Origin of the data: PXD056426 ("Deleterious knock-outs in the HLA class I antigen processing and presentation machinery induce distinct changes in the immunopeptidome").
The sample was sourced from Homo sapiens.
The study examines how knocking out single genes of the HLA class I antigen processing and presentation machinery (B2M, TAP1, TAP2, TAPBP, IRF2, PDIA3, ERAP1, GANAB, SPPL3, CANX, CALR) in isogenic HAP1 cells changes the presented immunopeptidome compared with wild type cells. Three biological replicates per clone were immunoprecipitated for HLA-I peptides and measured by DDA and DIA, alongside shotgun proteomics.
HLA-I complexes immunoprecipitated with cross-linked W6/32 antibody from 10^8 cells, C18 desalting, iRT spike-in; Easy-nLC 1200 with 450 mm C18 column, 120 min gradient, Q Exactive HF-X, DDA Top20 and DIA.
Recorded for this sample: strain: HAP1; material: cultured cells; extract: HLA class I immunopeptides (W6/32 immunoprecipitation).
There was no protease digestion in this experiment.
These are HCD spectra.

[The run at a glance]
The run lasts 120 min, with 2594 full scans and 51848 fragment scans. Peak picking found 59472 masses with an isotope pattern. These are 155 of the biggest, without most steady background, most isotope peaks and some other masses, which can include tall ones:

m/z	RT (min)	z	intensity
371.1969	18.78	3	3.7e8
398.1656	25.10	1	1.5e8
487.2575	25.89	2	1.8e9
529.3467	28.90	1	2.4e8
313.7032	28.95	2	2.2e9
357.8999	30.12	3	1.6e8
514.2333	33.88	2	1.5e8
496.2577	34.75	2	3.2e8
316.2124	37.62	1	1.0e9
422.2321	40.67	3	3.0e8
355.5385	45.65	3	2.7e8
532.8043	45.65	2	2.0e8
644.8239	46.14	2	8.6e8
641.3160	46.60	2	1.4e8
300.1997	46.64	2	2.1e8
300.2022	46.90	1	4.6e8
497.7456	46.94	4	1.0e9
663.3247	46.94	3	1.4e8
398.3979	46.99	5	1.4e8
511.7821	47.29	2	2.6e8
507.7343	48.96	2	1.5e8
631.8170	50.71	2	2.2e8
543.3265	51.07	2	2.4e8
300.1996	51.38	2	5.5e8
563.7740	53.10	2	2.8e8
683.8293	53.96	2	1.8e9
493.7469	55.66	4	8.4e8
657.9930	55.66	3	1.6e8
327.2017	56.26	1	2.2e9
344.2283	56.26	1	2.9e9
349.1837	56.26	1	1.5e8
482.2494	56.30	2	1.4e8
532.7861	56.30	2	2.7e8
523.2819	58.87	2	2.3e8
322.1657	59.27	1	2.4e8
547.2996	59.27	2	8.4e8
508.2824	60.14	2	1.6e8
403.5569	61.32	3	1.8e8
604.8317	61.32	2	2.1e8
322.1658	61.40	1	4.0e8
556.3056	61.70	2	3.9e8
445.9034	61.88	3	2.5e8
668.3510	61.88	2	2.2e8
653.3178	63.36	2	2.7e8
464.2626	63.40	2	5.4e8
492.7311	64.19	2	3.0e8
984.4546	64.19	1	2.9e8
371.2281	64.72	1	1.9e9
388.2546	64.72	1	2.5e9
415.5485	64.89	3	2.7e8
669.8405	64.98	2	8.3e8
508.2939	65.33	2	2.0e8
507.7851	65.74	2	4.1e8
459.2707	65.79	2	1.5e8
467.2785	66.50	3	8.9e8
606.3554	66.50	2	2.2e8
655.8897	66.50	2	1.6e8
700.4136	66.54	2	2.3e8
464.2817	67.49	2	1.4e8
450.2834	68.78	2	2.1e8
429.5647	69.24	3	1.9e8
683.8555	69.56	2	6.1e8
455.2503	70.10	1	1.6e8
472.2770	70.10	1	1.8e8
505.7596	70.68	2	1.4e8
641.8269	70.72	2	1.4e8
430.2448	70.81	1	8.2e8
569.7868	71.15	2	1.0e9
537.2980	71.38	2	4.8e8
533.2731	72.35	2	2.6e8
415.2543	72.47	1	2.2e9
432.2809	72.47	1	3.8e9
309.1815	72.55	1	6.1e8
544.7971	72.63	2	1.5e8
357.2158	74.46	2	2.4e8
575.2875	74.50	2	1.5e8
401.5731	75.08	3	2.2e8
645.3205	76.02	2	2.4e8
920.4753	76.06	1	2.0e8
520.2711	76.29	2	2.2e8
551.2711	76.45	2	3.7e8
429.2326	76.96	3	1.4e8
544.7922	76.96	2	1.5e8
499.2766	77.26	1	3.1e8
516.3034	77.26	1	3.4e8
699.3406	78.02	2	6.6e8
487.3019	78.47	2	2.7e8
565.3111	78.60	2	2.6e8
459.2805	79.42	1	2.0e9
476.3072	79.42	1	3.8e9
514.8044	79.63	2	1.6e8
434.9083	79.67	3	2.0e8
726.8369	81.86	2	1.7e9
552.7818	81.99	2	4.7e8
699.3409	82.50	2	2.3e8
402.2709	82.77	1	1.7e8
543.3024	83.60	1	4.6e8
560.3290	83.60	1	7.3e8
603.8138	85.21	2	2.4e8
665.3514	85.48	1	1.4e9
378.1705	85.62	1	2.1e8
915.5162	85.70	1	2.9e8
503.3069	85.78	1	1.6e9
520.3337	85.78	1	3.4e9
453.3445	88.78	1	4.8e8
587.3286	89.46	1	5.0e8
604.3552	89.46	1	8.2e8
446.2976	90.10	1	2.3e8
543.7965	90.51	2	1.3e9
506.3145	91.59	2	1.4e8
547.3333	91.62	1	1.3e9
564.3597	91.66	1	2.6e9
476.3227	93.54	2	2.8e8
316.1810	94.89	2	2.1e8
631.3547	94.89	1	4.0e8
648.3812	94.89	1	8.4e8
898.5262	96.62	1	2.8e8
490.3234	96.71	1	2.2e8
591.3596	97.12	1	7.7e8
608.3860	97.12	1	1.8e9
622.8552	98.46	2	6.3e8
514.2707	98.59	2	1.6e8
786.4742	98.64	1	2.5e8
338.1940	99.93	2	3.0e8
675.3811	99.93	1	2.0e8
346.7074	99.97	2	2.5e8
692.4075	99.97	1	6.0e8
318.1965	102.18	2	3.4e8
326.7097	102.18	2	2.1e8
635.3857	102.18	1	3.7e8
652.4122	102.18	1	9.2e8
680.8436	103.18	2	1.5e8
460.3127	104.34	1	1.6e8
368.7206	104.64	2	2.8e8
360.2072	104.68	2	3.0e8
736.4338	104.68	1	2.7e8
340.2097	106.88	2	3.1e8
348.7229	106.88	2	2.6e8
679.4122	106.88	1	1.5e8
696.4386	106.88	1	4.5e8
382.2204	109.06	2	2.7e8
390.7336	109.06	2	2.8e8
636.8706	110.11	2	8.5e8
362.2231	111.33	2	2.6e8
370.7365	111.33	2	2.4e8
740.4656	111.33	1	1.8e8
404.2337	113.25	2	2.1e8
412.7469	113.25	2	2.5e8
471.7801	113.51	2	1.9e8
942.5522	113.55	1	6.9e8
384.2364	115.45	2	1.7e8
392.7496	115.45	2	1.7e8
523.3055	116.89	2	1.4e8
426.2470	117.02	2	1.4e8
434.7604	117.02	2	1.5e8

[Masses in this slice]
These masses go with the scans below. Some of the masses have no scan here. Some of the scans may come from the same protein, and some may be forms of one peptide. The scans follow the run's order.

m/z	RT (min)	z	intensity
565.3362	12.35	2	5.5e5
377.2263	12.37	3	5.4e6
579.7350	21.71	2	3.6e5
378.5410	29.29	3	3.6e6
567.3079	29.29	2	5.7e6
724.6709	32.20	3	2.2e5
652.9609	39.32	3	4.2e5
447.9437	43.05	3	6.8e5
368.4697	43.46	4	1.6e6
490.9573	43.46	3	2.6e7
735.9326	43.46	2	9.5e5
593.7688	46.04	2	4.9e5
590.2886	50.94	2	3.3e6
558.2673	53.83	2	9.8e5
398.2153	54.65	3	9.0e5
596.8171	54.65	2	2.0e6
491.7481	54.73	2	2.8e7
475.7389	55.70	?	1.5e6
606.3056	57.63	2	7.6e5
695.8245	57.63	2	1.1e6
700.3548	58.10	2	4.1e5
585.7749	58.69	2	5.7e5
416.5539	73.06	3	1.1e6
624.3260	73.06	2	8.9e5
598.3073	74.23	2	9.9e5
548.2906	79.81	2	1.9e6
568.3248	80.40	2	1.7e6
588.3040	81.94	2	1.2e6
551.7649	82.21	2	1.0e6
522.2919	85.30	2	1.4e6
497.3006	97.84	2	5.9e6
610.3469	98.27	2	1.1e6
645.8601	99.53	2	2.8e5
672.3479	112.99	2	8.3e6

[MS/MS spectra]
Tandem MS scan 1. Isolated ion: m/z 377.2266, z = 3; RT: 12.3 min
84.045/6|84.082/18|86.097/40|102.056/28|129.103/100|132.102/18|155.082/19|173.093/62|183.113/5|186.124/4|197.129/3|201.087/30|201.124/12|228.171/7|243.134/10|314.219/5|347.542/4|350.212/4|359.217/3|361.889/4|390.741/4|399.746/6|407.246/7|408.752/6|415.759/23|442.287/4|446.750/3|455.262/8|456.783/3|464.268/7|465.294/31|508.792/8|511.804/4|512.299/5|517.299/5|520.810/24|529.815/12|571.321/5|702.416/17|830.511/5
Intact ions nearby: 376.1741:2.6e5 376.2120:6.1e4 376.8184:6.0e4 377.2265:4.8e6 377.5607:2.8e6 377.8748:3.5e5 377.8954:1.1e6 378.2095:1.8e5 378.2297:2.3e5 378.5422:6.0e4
Peak annotations:
132.102 → y1
517.299 → y4
702.416 → y6
830.511 → y7
415.759 → y7++
465.294 → y8++
529.815 → y9++
201.087 → b2
243.134 → y2-H2O
407.246 → y7-NH3++
456.783 → y8-NH3++
520.810 → y9-H2O++
173.093 → a2
186.124 → internal-KG
228.171 → internal-VK
314.219 → internal-KGK
84.045 → Imm-E-H2O
84.082 → Imm-K-NH3
86.097 → Imm-L/I
102.056 → Imm-E
First choice: AEVKGKKQEL 99%

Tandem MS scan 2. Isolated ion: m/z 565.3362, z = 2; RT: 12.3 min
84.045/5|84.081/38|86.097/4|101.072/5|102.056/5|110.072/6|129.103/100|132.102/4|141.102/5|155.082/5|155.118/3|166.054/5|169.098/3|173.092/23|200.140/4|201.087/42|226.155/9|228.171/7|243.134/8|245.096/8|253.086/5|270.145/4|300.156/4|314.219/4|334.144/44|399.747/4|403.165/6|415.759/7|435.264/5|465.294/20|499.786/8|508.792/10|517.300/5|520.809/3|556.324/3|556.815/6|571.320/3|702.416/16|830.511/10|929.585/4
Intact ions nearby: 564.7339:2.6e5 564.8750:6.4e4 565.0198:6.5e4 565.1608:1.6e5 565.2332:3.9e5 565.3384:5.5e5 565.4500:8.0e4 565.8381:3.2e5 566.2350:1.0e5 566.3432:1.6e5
Same neutral mass as scan 1, at another charge and at about the same time. The peaks in common include scan 1's b2, y1, y4, y6, y7, y7++ and y8++.
Peak annotations:
132.102 → y1
517.300 → y4
702.416 → y6
830.511 → y7
415.759 → y7++
929.585 → y8
465.294 → y8++
201.087 → b2
300.156 → b3
435.264 → b8++
499.786 → b9++
243.134 → y2-H2O
520.809 → y9-H2O++
173.092 → a2
556.324 → precursor-H2O++
556.815 → precursor-NH3++
314.219 → internal-KGK
84.045 → Imm-E-H2O
84.081 → Imm-K-NH3
86.097 → Imm-L/I
101.072 → Imm-Q
102.056 → Imm-E
First choice: AEVKGKKQEL 99%

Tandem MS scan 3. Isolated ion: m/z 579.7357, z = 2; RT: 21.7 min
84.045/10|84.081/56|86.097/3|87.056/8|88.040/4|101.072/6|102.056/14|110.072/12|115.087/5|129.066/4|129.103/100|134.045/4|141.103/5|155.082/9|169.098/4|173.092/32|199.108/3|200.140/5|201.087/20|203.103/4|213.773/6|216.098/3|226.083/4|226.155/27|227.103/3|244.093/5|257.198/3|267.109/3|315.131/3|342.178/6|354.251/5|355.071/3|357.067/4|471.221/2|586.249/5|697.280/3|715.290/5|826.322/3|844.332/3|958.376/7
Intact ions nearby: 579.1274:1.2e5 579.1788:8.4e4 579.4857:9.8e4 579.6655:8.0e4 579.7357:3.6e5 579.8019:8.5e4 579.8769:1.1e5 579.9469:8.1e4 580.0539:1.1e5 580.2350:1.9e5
Peak annotations:
342.178 → y3
471.221 → y4
586.249 → y5
715.290 → y6
844.332 → y7
958.376 → y8
201.087 → b2
315.131 → b3
697.280 → y6-H2O
826.322 → y7-H2O
173.092 → a2
84.045 → Imm-E-H2O
87.056 → Imm-N
88.040 → Imm-D
102.056 → Imm-E
110.072 → Imm-H
First choice: AENEEDEHSV 99%

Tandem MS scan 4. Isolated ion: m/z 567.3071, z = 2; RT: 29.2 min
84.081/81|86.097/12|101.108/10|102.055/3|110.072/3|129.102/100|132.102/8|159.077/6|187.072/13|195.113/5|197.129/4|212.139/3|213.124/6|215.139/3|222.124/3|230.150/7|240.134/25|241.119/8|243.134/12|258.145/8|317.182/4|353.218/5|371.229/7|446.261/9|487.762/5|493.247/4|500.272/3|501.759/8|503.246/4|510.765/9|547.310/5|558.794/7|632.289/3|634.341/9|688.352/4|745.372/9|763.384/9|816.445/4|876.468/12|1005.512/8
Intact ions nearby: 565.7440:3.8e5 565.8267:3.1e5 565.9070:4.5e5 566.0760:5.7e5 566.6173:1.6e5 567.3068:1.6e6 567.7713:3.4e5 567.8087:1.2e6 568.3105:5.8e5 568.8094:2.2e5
Peak annotations:
132.102 → y1
446.261 → y4
547.310 → y5
634.341 → y6
763.384 → y7
876.468 → y8
1005.512 → y9
258.145 → b2
371.229 → b3
500.272 → b4
688.352 → b6
816.445 → b7
501.759 → b9++
243.134 → y2-H2O
745.372 → y7-H2O
240.134 → b2-H2O
241.119 → b2-NH3
353.218 → b3-H2O
493.247 → b9-NH3++
101.108 → a1
230.150 → a2
558.794 → precursor-NH3++
159.077 → internal-GE-CO
187.072 → internal-GE
317.182 → internal-STK
84.081 → Imm-K-NH3
86.097 → Imm-L/I
102.055 → Imm-E
First choice: KEIESTKGEL 99%

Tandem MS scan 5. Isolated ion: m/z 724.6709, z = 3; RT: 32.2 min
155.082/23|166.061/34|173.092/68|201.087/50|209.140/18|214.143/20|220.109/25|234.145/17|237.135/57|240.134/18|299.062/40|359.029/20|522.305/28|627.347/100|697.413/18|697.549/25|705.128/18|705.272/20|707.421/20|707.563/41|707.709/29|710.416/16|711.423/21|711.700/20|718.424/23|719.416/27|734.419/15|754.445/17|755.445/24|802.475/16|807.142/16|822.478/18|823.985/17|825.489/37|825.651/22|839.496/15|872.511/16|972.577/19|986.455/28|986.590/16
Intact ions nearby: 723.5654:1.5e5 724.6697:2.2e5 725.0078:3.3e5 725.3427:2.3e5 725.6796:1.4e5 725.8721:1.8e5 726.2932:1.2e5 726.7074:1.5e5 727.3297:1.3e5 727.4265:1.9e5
Peak annotations:
234.145 → y2
627.347 → y6
755.445 → y7
986.455 → y17++
201.087 → b2
173.092 → a2
522.305 → internal-PPAQK
First choice: AENEEDEHSVNYKPPAQKS 60%

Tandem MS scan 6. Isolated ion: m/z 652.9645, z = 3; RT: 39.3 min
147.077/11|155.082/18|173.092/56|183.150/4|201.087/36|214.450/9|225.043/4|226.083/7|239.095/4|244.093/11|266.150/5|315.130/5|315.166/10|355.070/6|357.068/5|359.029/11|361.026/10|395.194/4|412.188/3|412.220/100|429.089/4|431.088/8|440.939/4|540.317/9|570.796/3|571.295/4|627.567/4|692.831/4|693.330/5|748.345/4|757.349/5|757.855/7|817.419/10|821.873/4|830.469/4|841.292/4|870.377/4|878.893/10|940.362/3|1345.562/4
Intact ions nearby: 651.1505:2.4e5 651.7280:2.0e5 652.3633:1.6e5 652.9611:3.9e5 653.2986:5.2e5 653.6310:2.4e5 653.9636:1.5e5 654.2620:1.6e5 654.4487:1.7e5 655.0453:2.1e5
Peak annotations:
147.077 → y1
315.166 → y3
412.220 → y4
540.317 → y5
817.419 → y7
570.796 → y10++
692.831 → y12++
757.349 → y13++
821.873 → y14++
878.893 → y15++
201.087 → b2
315.130 → b3
870.377 → b15++
395.194 → y4-NH3
748.345 → y13-H2O++
173.092 → a2
226.083 → internal-EN-H2O
244.093 → internal-EN
266.150 → internal-PPA
571.295 → y10++ M+1
693.330 → y12++ M+1
757.855 → y13++ M+1
First choice: AENEEDEHSVNYKPPAQ 90%

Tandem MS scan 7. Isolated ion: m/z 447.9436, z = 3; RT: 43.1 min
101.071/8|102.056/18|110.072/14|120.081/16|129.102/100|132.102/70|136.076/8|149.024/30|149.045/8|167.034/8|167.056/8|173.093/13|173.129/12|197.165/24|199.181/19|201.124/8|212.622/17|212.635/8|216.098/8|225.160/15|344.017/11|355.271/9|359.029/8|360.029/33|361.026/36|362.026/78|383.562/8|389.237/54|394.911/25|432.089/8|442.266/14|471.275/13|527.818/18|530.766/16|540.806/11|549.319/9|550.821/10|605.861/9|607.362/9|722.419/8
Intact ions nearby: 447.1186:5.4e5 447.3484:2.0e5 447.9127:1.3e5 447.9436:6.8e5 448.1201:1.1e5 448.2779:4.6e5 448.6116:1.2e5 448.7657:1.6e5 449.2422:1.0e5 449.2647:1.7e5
Peak annotations:
132.102 → y1
550.821 → y9++
607.362 → y10++
355.271 → b3
549.319 → b9++
605.861 → b10++
225.160 → b2-NH3
540.806 → b9-NH3++
442.266 → precursor-NH3+++
101.071 → Imm-Q
102.056 → Imm-E
First choice: KLIQEKKDNLL 99%

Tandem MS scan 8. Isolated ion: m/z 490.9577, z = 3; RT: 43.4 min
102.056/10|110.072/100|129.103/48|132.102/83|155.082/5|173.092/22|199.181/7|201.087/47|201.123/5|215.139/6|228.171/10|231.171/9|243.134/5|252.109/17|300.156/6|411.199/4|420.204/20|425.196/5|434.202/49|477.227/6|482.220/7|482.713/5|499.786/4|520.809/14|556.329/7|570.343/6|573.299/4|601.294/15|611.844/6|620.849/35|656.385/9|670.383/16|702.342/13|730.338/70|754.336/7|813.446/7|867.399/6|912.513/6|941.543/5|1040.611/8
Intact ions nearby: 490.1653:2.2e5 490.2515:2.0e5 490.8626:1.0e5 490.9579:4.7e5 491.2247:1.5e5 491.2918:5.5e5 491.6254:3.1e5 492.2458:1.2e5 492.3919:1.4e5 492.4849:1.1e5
Against scan 2, this peptide measures about 341.19 Da heavier. The peaks in common include that scan's b2, b3, b9++ and y1.
Peak annotations:
132.102 → y1
231.171 → y2
201.087 → b2
300.156 → b3
499.786 → b9++
556.329 → b10++
620.849 → b11++
670.383 → b12++
611.844 → b11-H2O++
173.092 → a2
102.056 → Imm-E
First choice: AEVKGKKQELEVL 99%

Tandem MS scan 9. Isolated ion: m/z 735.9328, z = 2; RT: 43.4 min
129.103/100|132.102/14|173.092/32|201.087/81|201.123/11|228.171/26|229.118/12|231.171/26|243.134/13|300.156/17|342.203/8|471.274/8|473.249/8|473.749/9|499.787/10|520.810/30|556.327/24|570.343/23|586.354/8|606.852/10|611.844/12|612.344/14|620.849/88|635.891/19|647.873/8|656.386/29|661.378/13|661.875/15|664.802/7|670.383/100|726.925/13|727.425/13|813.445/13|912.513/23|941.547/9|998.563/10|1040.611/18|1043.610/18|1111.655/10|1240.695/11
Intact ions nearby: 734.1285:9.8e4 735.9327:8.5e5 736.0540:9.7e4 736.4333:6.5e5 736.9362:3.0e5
Same neutral mass as scan 8, in a different charge state and at about the same time. The peaks in common include that scan's b2, b3, b9++, b10++, b11++, b12++, y1 and y2.
Peak annotations:
132.102 → y1
231.171 → y2
1043.610 → y9
586.354 → y10++
635.891 → y11++
201.087 → b2
300.156 → b3
998.563 → b9
499.787 → b9++
1111.655 → b10
556.327 → b10++
1240.695 → b11
620.849 → b11++
670.383 → b12++
342.203 → y3-H2O
611.844 → b11-H2O++
661.378 → b12-H2O++
661.875 → b12-NH3++
173.092 → a2
726.925 → precursor-H2O++
201.123 → internal-EV-CO
228.171 → internal-VK
229.118 → internal-EV
243.134 → internal-EL
612.344 → b11-H2O++ M+1
727.425 → precursor-H2O++ M+1
First choice: AEVKGKKQELEVL 99%

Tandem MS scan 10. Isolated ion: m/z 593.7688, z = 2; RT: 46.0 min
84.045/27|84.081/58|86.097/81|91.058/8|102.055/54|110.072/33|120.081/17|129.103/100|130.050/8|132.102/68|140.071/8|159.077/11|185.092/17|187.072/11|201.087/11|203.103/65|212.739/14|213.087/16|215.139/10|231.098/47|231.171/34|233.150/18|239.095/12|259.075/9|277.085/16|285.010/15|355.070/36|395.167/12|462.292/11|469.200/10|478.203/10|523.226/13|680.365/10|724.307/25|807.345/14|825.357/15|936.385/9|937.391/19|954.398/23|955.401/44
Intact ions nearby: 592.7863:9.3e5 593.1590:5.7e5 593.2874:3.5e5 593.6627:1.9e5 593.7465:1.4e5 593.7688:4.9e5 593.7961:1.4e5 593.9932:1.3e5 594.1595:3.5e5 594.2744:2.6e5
Peak annotations:
132.102 → y1
233.150 → y2
462.292 → y4
680.365 → y6
231.098 → b2
954.398 → b8
215.139 → y2-H2O
213.087 → b2-H2O
936.385 → b8-H2O
203.103 → a2
84.045 → Imm-E-H2O
84.081 → Imm-K-NH3
86.097 → Imm-L/I
102.055 → Imm-E
First choice: TEM(ox)ESMKTTL 85%

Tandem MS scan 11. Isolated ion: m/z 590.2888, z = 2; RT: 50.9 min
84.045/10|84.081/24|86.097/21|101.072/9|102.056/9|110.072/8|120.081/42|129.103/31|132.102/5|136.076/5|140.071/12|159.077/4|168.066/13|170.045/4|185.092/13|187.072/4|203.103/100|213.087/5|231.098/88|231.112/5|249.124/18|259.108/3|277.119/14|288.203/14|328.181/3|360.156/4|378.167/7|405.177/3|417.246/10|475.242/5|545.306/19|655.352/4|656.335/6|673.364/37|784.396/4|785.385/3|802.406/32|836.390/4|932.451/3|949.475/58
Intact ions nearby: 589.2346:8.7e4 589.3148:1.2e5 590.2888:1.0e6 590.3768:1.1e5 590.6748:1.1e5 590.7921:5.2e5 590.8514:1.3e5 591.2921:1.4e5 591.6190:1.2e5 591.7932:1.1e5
Peak annotations:
132.102 → y1
288.203 → y2
417.246 → y3
545.306 → y4
673.364 → y5
802.406 → y6
949.475 → y7
475.242 → y7++
231.098 → b2
378.167 → b3
655.352 → y5-H2O
656.335 → y5-NH3
328.181 → y5-H2O++
784.396 → y6-H2O
785.385 → y6-NH3
932.451 → y7-NH3
213.087 → b2-H2O
360.156 → b3-H2O
203.103 → a2
249.124 → internal-EF-CO
259.108 → internal-EF-H2O
277.119 → internal-EF
405.177 → internal-FEQ
84.045 → Imm-E-H2O
86.097 → Imm-L/I
101.072 → Imm-Q
102.056 → Imm-E
120.081 → Imm-F
First choice: TEFEQQERL 99%

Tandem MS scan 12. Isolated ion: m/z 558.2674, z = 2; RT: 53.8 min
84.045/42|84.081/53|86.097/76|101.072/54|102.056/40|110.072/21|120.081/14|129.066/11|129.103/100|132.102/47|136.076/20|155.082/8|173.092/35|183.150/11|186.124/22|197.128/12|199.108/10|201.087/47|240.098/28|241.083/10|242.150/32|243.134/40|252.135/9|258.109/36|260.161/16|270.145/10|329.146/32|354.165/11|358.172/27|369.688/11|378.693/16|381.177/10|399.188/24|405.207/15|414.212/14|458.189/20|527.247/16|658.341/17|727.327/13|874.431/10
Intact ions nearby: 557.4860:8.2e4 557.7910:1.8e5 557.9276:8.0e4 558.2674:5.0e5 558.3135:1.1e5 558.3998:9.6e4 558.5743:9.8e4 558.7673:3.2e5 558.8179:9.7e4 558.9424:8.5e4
Peak annotations:
132.102 → y1
260.161 → y2
658.341 → y6
201.087 → b2
329.146 → b3
458.189 → b4
727.327 → b7
242.150 → y2-H2O
243.134 → y2-NH3
173.092 → a2
252.135 → internal-PTA-H2O
270.145 → internal-PTA
399.188 → internal-EPTA
527.247 → internal-PTAEQ
84.045 → Imm-E-H2O
86.097 → Imm-L/I
101.072 → Imm-Q
102.056 → Imm-E
First choice: AEQEPTAEQL 98%

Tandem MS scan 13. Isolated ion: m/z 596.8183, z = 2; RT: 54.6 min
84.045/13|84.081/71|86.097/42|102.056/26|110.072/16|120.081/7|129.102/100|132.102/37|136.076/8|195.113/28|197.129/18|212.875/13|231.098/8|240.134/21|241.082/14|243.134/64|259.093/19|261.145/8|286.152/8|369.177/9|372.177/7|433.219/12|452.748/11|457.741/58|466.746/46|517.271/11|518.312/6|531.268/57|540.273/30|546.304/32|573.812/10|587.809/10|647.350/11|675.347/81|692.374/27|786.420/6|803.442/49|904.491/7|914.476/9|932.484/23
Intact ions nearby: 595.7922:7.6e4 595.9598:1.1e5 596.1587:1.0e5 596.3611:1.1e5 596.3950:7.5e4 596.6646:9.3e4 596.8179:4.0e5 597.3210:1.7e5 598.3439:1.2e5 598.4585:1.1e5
Peak annotations:
132.102 → y1
261.145 → y2
286.152 → b2
433.219 → b3
546.304 → b4
675.347 → b5
803.442 → b6
932.484 → b7
466.746 → b7++
531.268 → b8++
243.134 → y2-H2O
372.177 → y3-H2O
786.420 → b6-NH3
914.476 → b7-H2O
457.741 → b7-H2O++
518.312 → a4
647.350 → a5
904.491 → a7
587.809 → precursor-H2O++
231.098 → internal-EE-CO
241.082 → internal-EE-H2O
259.093 → internal-EE
84.045 → Imm-E-H2O
84.081 → Imm-K-NH3
86.097 → Imm-L/I
102.056 → Imm-E
120.081 → Imm-F
First choice: REFLEKEEL 99%

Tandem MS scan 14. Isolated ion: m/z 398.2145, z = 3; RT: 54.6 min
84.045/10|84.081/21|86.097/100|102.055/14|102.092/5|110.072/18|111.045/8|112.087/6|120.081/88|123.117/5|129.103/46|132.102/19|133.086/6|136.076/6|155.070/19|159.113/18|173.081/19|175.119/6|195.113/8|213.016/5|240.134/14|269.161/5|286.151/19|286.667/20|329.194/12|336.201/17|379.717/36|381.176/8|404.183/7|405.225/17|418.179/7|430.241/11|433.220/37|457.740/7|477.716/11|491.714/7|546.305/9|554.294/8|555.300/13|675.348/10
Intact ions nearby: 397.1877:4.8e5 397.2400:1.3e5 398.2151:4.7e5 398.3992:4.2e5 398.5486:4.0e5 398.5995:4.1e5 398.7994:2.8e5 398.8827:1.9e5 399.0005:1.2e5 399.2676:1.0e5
Same neutral mass as scan 13, in a different charge state and at about the same time. Shared peaks include scan 13's b2, b3, b4, b5 and y1.
Peak annotations:
132.102 → y1
286.151 → b2
433.220 → b3
546.305 → b4
675.348 → b5
457.740 → b7-H2O++
405.225 → a3
84.045 → Imm-E-H2O
84.081 → Imm-K-NH3
86.097 → Imm-L/I
102.055 → Imm-E
112.087 → Imm-R-NH3
120.081 → Imm-F
First choice: REFLEKEEL 99%

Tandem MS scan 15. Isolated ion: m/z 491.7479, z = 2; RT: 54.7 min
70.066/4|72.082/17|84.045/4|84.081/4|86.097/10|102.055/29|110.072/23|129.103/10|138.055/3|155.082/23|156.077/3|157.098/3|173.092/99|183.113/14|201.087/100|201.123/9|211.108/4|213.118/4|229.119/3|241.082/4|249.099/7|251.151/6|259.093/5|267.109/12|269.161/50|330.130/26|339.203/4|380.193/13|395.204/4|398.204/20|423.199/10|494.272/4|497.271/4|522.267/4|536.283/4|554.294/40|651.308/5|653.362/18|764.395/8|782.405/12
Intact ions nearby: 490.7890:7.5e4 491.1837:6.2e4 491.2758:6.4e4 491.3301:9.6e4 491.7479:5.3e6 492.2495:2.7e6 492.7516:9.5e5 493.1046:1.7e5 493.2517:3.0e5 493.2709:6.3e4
Peak annotations:
269.161 → y2
398.204 → y3
497.271 → y4
554.294 → y5
653.362 → y6
782.405 → y7
201.087 → b2
330.130 → b3
251.151 → y2-H2O
380.193 → y3-H2O
536.283 → y5-H2O
764.395 → y7-H2O
173.092 → a2
129.103 → internal-VG-CO
157.098 → internal-VG
201.123 → internal-EV-CO
211.108 → internal-EV-H2O
229.119 → internal-EV
241.082 → internal-EE-H2O
249.099 → internal-EH-H2O
259.093 → internal-EE
267.109 → internal-EH
423.199 → internal-GVEH
72.082 → Imm-V
84.045 → Imm-E-H2O
86.097 → Imm-L/I
102.055 → Imm-E
110.072 → Imm-H
First choice: AEEVGVEHL 99%

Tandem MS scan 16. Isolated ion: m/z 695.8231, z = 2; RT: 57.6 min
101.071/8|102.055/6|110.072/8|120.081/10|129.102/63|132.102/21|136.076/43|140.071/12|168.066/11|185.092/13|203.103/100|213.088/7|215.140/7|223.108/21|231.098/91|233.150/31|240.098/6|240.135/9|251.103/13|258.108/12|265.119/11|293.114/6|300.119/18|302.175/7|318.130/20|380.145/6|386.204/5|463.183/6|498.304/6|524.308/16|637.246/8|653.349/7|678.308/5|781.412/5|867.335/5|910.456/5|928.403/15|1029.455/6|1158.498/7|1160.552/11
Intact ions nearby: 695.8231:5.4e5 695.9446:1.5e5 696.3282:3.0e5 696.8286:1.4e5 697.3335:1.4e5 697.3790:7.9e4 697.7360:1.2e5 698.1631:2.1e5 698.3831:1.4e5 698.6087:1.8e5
Peak annotations:
132.102 → y1
233.150 → y2
524.308 → y4
653.349 → y5
781.412 → y6
910.456 → y7
1160.552 → y9
231.098 → b2
318.130 → b3
867.335 → b7
1158.498 → b9
215.140 → y2-H2O
213.088 → b2-H2O
300.119 → b3-H2O
463.183 → b4-H2O
203.103 → a2
223.108 → internal-SY-CO
240.098 → internal-EQ-H2O
251.103 → internal-SY
258.108 → internal-EQ
265.119 → internal-YT
293.114 → internal-YE
380.145 → internal-ESY
386.204 → internal-QEK
101.071 → Imm-Q
102.055 → Imm-E
136.076 → Imm-Y
First choice: TESYEQEKYTL 99%

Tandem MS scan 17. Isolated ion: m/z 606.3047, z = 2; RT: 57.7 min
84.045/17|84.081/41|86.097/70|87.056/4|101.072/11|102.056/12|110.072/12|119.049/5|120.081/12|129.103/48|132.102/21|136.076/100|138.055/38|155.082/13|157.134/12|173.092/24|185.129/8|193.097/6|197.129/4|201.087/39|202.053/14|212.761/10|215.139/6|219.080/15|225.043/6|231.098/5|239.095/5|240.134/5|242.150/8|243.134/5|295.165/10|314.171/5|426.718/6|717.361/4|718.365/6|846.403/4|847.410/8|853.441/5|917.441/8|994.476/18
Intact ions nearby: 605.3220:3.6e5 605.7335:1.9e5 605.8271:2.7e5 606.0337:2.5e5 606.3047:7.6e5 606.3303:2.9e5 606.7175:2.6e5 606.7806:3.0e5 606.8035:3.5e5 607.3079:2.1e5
Peak annotations:
132.102 → y1
295.165 → y2
201.087 → b2
314.171 → b3
846.403 → b7
917.441 → b8
853.441 → b8-CH4SO
173.092 → a2
215.139 → internal-EL-CO
219.080 → internal-M(ox)A
242.150 → internal-LQ
243.134 → internal-EL
84.045 → Imm-E-H2O
84.081 → Imm-K-NH3
86.097 → Imm-L/I
101.072 → Imm-Q
102.056 → Imm-E
136.076 → Imm-Y
First choice: AELQEKM(ox)AYL 99%

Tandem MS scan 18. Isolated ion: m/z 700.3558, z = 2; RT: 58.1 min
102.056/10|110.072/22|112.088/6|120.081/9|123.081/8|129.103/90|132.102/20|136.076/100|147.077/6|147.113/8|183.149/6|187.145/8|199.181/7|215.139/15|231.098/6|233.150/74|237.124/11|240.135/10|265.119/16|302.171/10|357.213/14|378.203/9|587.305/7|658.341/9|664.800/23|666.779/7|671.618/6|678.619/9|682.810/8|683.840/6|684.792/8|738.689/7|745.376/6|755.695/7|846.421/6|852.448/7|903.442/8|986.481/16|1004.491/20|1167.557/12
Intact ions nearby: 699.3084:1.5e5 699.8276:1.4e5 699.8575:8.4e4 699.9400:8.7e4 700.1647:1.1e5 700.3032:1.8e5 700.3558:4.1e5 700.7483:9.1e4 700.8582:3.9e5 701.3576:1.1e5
Peak annotations:
132.102 → y1
233.150 → y2
357.213 → b3
587.305 → b5
658.341 → b6
745.376 → b7
846.421 → b8
903.442 → b9
1004.491 → b10
1167.557 → b11
215.139 → y2-H2O
378.203 → y3-H2O
240.135 → b2-H2O
986.481 → b10-H2O
231.098 → internal-TE
237.124 → internal-TY-CO
265.119 → internal-TY
102.056 → Imm-E
136.076 → Imm-Y
First choice: KEVTEASTGTYTL 99%

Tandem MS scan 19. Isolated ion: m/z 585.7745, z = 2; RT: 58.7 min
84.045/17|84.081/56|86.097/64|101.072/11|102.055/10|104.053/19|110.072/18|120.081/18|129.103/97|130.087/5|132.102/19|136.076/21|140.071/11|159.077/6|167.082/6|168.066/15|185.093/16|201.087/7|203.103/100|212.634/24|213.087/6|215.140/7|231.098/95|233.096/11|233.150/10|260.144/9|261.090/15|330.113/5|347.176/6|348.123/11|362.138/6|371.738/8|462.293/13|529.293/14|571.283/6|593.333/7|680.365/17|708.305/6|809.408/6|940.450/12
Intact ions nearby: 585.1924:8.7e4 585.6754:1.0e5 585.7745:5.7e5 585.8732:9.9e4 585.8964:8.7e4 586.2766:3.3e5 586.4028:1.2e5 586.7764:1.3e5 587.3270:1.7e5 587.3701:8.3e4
Relative to scan 10, the neutral mass is about 15.99 Da lighter. Shared peaks include scan 10's b2, y1, y2, y4 and y6.
Peak annotations:
132.102 → y1
233.150 → y2
462.293 → y4
593.333 → y5
680.365 → y6
809.408 → y7
940.450 → y8
231.098 → b2
362.138 → b3
215.140 → y2-H2O
213.087 → b2-H2O
203.103 → a2
233.096 → internal-EM-CO
260.144 → internal-MK
261.090 → internal-EM
330.113 → internal-MES-H2O
347.176 → internal-SMK
348.123 → internal-MES
84.045 → Imm-E-H2O
84.081 → Imm-K-NH3
86.097 → Imm-L/I
102.055 → Imm-E
104.053 → Imm-M
First choice: TEMESMKTTL 99%

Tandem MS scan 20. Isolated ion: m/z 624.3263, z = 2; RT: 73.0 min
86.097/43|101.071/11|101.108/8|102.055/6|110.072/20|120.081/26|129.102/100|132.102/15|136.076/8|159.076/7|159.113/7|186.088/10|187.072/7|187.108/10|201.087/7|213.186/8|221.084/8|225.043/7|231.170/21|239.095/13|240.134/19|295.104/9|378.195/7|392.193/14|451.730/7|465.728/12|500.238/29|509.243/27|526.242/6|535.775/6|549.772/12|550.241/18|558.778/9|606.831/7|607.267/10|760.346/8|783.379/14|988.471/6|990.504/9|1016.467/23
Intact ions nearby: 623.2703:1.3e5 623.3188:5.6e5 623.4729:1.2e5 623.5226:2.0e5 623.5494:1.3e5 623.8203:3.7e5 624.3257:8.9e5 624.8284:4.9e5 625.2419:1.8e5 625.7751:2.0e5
Peak annotations:
132.102 → y1
231.170 → y2
990.504 → y9
783.379 → b7
392.193 → b7++
465.728 → b8++
509.243 → b9++
558.778 → b10++
240.134 → b2-H2O
500.238 → b9-H2O++
549.772 → b10-H2O++
101.108 → a1
159.113 → internal-SV-CO
187.108 → internal-SV
86.097 → Imm-L/I
102.055 → Imm-E
110.072 → Imm-H
120.081 → Imm-F
First choice: KEFGPSHFSVL 99%

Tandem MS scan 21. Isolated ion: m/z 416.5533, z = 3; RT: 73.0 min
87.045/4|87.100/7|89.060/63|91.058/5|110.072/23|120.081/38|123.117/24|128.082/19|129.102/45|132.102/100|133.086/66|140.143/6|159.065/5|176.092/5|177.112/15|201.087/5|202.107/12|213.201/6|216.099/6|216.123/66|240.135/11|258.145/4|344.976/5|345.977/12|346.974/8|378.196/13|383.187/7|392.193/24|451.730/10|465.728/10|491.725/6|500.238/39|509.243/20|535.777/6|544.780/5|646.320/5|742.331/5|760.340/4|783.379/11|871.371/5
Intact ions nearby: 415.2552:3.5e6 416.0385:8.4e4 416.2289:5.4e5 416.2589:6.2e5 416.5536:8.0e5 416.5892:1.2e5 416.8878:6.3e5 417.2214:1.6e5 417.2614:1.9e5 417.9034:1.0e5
The same neutral mass as scan 20, in a different charge state and at about the same time. Shared peaks include scan 20's b7, b7++, b8++, b9++ and y1.
Peak annotations:
132.102 → y1
258.145 → b2
646.320 → b6
783.379 → b7
392.193 → b7++
465.728 → b8++
509.243 → b9++
240.135 → b2-H2O
383.187 → b7-H2O++
500.238 → b9-H2O++
110.072 → Imm-H
120.081 → Imm-F
First choice: KEFGPSHFSVL 99%

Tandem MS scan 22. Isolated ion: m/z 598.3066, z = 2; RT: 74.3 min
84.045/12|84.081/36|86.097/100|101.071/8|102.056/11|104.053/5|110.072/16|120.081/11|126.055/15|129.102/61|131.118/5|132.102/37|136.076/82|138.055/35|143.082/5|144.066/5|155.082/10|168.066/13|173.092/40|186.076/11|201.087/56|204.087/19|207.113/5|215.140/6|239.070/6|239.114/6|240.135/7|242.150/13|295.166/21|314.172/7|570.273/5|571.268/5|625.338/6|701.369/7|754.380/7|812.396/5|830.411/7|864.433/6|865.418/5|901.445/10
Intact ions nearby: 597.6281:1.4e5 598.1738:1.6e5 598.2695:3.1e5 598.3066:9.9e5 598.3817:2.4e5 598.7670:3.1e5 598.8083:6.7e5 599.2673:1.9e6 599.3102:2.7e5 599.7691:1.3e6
Relative to scan 17, the neutral mass is about 16.00 Da lighter. The peaks in common include scan 17's b2, b3, y1 and y2. Shifted by that mass: that scan's b7 to 830.411, b8 to 901.445.
Peak annotations:
132.102 → y1
295.166 → y2
625.338 → y5
754.380 → y6
201.087 → b2
314.172 → b3
571.268 → b5
830.411 → b7
901.445 → b8
864.433 → y7-H2O
865.418 → y7-NH3
812.396 → b7-H2O
173.092 → a2
242.150 → internal-LQ
84.045 → Imm-E-H2O
84.081 → Imm-K-NH3
86.097 → Imm-L/I
101.071 → Imm-Q
102.056 → Imm-E
104.053 → Imm-M
136.076 → Imm-Y
First choice: AELQEKMAYL 99%

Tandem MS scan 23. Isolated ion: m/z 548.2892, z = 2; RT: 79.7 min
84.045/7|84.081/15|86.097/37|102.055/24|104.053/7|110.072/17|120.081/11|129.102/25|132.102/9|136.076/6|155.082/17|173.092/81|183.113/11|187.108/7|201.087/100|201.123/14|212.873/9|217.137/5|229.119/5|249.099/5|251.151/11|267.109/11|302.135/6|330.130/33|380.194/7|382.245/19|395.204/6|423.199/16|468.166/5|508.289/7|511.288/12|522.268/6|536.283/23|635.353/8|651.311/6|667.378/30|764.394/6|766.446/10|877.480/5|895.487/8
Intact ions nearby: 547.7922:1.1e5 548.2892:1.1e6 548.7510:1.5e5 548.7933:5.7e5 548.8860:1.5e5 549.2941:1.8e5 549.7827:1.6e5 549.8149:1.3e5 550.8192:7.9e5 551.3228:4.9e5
Compared with scan 15, the neutral mass is about 113.08 Da heavier. The peaks in common include scan 15's b2 and b3. Shifted by that mass: that scan's y2 to 382.245 (y3 here), y3 to 511.288 (y4 here), y5 to 667.378 (y6 here), y6 to 766.446 (y7 here), y7 to 895.487 (y8 here).
Peak annotations:
132.102 → y1
382.245 → y3
511.288 → y4
667.378 → y6
766.446 → y7
895.487 → y8
201.087 → b2
330.130 → b3
877.480 → y8-H2O
173.092 → a2
302.135 → a3
201.123 → internal-EV-CO
229.119 → internal-EV
249.099 → internal-EH-H2O
251.151 → internal-HL
267.109 → internal-EH
380.194 → internal-EHL
423.199 → internal-GVEH
84.045 → Imm-E-H2O
86.097 → Imm-L/I
102.055 → Imm-E
110.072 → Imm-H
First choice: AEEVGVEHLL 99%

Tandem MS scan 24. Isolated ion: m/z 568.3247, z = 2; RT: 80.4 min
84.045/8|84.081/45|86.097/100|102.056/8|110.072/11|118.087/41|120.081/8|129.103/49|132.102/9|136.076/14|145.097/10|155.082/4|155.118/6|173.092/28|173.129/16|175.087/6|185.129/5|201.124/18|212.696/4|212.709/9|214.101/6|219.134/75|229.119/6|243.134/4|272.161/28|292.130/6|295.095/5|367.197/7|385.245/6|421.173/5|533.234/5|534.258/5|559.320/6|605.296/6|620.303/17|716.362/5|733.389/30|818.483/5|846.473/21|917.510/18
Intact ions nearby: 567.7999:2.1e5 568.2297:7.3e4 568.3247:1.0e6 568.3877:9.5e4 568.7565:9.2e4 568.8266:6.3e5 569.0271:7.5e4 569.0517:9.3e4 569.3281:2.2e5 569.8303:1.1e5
Peak annotations:
118.087 → y1
219.134 → y2
620.303 → b5
733.389 → b6
367.197 → b6++
846.473 → b7
917.510 → b8
201.124 → y2-H2O
272.161 → y3-H2O
385.245 → y4-H2O
716.362 → b6-NH3
818.483 → a7
559.320 → precursor-H2O++
145.097 → internal-AT-CO
155.082 → internal-AT-H2O
173.092 → internal-AT
185.129 → internal-LA
243.134 → internal-EL
292.130 → internal-YQ
421.173 → internal-YQE
534.258 → internal-YQEL
84.045 → Imm-E-H2O
84.081 → Imm-K-NH3
86.097 → Imm-L/I
102.056 → Imm-E
136.076 → Imm-Y
First choice: KAYQELLATV 99%

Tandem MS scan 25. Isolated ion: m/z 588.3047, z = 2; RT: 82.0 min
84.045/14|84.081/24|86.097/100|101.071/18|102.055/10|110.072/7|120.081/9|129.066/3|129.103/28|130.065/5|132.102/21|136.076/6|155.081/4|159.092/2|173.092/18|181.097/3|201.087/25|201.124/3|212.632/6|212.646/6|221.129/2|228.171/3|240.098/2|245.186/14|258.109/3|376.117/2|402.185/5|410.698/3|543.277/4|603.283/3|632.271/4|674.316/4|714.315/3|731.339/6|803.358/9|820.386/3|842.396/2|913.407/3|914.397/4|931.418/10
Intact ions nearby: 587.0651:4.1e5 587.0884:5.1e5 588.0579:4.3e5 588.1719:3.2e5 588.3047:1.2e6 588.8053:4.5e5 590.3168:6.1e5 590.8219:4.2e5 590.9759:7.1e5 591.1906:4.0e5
Peak annotations:
132.102 → y1
245.186 → y2
201.087 → b2
543.277 → b5
674.316 → b6
803.358 → b7
402.185 → b7++
931.418 → b8
913.407 → b8-H2O
914.397 → b8-NH3
173.092 → a2
228.171 → internal-VK
240.098 → internal-EQ-H2O
258.109 → internal-EQ
376.117 → internal-DME
84.045 → Imm-E-H2O
84.081 → Imm-K-NH3
86.097 → Imm-L/I
101.071 → Imm-Q
102.055 → Imm-E
First choice: AEVKDMEQLL 95%

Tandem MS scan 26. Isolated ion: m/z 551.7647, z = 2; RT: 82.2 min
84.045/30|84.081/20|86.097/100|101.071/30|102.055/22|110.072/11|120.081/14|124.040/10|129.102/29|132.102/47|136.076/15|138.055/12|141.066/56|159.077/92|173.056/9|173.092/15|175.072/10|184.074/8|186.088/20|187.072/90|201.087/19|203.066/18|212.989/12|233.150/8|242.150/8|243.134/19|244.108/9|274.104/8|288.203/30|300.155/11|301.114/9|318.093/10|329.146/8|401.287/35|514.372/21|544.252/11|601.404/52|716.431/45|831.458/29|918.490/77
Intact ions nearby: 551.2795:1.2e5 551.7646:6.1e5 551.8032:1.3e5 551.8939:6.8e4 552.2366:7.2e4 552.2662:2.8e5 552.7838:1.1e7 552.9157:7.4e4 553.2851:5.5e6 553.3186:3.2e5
Peak annotations:
132.102 → y1
201.087 → b2
329.146 → b3
242.150 → y2-H2O
243.134 → y2-NH3
300.155 → y3-NH3
173.092 → a2
301.114 → internal-DGQ
84.045 → Imm-E-H2O
86.097 → Imm-L/I
101.071 → Imm-Q
102.055 → Imm-E
First choice: AEQGWVDGQL 90%

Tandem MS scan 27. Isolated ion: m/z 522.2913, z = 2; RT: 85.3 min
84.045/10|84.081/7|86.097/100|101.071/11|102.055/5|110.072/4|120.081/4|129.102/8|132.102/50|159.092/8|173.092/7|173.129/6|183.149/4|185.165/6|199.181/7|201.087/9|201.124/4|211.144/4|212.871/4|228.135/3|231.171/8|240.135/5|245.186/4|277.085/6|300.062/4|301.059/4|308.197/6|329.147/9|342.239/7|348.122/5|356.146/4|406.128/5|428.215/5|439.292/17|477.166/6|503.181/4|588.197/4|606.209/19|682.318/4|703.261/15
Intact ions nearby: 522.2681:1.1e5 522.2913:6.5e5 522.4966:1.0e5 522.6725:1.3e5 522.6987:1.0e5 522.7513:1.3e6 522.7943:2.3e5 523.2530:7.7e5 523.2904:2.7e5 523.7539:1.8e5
Peak annotations:
132.102 → y1
231.171 → y2
201.087 → b2
329.147 → b3
428.215 → b4
682.318 → b7-H2O
173.092 → a2
173.129 → internal-SL-CO
201.124 → internal-SL
228.135 → internal-QV
84.045 → Imm-E-H2O
86.097 → Imm-L/I
101.071 → Imm-Q
102.055 → Imm-E
First choice: AEQVQGSLVL 99%

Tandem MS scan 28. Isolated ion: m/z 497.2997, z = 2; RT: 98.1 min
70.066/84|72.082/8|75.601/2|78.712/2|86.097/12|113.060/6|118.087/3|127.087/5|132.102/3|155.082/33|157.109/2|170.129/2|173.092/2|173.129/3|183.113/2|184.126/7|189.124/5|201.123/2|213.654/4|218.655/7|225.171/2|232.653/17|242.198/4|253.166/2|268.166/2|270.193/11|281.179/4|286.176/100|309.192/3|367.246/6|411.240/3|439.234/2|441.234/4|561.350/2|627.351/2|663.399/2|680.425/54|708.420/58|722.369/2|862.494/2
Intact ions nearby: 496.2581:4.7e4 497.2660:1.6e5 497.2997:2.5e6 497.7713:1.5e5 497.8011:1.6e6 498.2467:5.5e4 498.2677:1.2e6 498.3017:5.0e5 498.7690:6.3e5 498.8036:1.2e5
Peak annotations:
132.102 → y1
189.124 → y2
286.176 → y3
627.351 → y6
270.193 → b2
367.246 → b3
232.653 → b4++
561.350 → b5
281.179 → b5++
708.420 → b6
862.494 → b8
268.166 → y3-H2O
253.166 → b2-NH3
242.198 → a2
680.425 → a6
127.087 → internal-PG-CO
155.082 → internal-PG
439.234 → internal-PPPF
70.066 → Imm-P
86.097 → Imm-L/I
First choice: RLPPPFPGL 99%

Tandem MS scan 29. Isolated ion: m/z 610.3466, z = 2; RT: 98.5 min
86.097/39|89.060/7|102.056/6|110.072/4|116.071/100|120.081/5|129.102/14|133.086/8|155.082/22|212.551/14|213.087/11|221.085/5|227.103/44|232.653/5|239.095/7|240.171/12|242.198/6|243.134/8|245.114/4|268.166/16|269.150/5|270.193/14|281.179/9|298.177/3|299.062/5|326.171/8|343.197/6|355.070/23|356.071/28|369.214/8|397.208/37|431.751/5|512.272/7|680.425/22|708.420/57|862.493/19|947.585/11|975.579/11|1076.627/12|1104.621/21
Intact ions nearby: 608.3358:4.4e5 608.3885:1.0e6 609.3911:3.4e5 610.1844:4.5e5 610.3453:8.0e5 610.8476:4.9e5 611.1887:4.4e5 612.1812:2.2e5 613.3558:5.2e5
Compared with scan 28, this peptide measures about 226.09 Da heavier. Recurring here: that scan's b2, b5++, b6 and b8. Moved by the same mass: that scan's y3 to 512.272 (y5 here).
Peak annotations:
116.071 → y1
245.114 → y2
512.272 → y5
270.193 → b2
281.179 → b5++
708.420 → b6
862.493 → b8
431.751 → b8++
975.579 → b9
1104.621 → b10
227.103 → y2-H2O
397.208 → y4-H2O
242.198 → a2
680.425 → a6
947.585 → a9
1076.627 → a10
155.082 → internal-PG
243.134 → internal-LE
268.166 → internal-PGL
86.097 → Imm-L/I
102.056 → Imm-E
120.081 → Imm-F
First choice: RLPPPFPGLEP 99%

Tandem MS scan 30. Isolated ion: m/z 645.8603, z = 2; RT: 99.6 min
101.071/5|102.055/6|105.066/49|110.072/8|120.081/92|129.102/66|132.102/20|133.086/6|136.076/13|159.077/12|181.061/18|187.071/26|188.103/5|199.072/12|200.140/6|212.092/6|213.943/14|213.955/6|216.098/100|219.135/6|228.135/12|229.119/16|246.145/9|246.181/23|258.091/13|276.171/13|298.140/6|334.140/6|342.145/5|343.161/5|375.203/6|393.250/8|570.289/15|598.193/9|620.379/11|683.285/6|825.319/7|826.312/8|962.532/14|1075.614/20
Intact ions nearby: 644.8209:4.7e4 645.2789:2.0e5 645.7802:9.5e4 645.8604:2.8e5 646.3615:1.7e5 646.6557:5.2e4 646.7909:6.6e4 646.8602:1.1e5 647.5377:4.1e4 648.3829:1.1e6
Peak annotations:
246.181 → y2
393.250 → y3
620.379 → y5
962.532 → y8
1075.614 → y9
216.098 → b2
199.072 → b2-NH3
188.103 → a2
200.140 → internal-NI-CO
228.135 → internal-NI
229.119 → internal-ID
276.171 → internal-FK
343.161 → internal-IDN
375.203 → internal-NLF
101.071 → Imm-Q
120.081 → Imm-F
First choice: SQIDNINLFKV 99%

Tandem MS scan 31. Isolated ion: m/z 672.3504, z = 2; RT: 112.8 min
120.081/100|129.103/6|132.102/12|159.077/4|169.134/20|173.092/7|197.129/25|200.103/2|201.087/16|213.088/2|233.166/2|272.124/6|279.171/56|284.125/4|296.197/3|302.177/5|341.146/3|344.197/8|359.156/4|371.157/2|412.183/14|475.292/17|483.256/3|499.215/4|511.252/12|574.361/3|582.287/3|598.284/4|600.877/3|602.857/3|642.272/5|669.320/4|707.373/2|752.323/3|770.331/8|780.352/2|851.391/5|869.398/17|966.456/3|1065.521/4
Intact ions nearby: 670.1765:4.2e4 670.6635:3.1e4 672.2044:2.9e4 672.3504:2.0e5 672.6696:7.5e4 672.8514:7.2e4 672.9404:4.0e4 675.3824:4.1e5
Peak annotations:
132.102 → y1
279.171 → y2
475.292 → y4
574.361 → y5
201.087 → b2
272.124 → b3
359.156 → b4
642.272 → b7
770.331 → b8
869.398 → b9
966.456 → b10
1065.521 → b11
341.146 → b4-H2O
752.323 → b8-H2O
851.391 → b9-H2O
173.092 → a2
159.077 → internal-AS
169.134 → internal-VP-CO
197.129 → internal-VP
200.103 → internal-AQ
213.088 → internal-PD
284.125 → internal-PDA
296.197 → internal-VPV
344.197 → internal-PVF
371.157 → internal-ASPD
412.183 → internal-PDAQ
511.252 → internal-PDAQV
120.081 → Imm-F
First choice: AEASPDAQVPVFL 99%

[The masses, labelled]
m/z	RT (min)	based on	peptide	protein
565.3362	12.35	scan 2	AEVKGKKQEL	SPC25
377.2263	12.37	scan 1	AEVKGKKQEL	SPC25
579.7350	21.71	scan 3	AENEEDEHSV	ARHGDIA
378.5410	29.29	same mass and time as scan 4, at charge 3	KEIESTKGEL	SPDL1
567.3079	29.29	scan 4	KEIESTKGEL	SPDL1
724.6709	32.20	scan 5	AENEEDEHSVNYKPPAQKS (uncertain)	ARHGDIA, if the peptide is right
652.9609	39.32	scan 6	AENEEDEHSVNYKPPAQ	ARHGDIA
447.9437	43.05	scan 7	KLIQEKKDNLL	SPC25
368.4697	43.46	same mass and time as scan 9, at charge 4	AEVKGKKQELEVL	SPC25
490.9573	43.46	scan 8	AEVKGKKQELEVL	SPC25
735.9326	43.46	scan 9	AEVKGKKQELEVL	SPC25
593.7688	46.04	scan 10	TEM(ox)ESMKTTL	SPDL1
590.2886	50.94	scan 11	TEFEQQERL	SPDL1
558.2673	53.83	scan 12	AEQEPTAEQL	ARHGDIA
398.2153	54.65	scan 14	REFLEKEEL	SNX1
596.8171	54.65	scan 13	REFLEKEEL	SNX1
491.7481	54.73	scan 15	AEEVGVEHL	PSMD7
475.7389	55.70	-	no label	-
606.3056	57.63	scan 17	AELQEKM(ox)AYL	DDX11 (or a close relative)
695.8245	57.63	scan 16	TESYEQEKYTL	SPDL1
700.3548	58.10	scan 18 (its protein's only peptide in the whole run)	KEVTEASTGTYTL	FLT4 (rests on one peptide)
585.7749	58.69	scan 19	TEMESMKTTL	SPDL1
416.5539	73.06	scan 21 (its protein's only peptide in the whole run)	KEFGPSHFSVL	GPX8 (rests on one peptide)
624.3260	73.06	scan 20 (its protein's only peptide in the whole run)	KEFGPSHFSVL	GPX8 (rests on one peptide)
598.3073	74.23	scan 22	AELQEKMAYL	DDX11 (or a close relative)
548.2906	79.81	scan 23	AEEVGVEHLL	PSMD7
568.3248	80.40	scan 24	KAYQELLATV	TIMELESS
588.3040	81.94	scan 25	AEVKDMEQLL	DDX11 (or a close relative)
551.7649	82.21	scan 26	AEQGWVDGQL	SEL1L
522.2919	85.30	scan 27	AEQVQGSLVL	TIMELESS
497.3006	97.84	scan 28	RLPPPFPGL	SNX1
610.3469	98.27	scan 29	RLPPPFPGLEP	SNX1
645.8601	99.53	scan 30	SQIDNINLFKV	DDX11 (or a close relative)
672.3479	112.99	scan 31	AEASPDAQVPVFL	SEL1L

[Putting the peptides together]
- Scans 1, 2, 7, 8 and 9: 3 peptides of Kinetochore protein Spc25 (SPC25, Q9HBM1). These scans cover residues 73-83 and 87-99 of its 224 residues.
- Scans 3, 6 and 12: 3 peptides of Rho GDP-dissociation inhibitor 1 (ARHGDIA, P52565). These scans cover residues 2-11 and 16-32 of its 204 residues. Scan 5 may belong here too.
- Scans 4, 10, 11, 16 and 19: 4 peptides of Protein Spindly (SPDL1, Q96EA4). These scans cover residues 52-62, 171-180, 311-319 and 380-389 of its 605 residues.
- Scans 13, 14, 28 and 29: 3 peptides of Sorting nexin-1 (SNX1, Q13596). These scans cover residues 13-23 and 262-270 of its 522 residues.
- Scans 15 and 23: 2 peptides of 26S proteasome non-ATPase regulatory subunit 7 (PSMD7, P51665). These scans cover residues 167-176 of its 324 residues.
- Scans 17, 22, 25 and 30: 3 peptides of ATP-dependent DNA helicase DDX11 (DDX11, Q96FC9). These scans cover residues 332-341, 485-495 and 806-815 of its 970 residues. Each could also come from a close relative.
- Scans 24 and 27: 2 peptides of Protein timeless homolog (TIMELESS, Q9UNS1). These scans cover residues 441-450 and 992-1001 of its 1208 residues.
- Scans 26 and 31: 2 peptides of Protein sel-1 homolog 1 (SEL1L, Q9UBV2). These scans cover residues 478-487 and 695-707 of its 794 residues.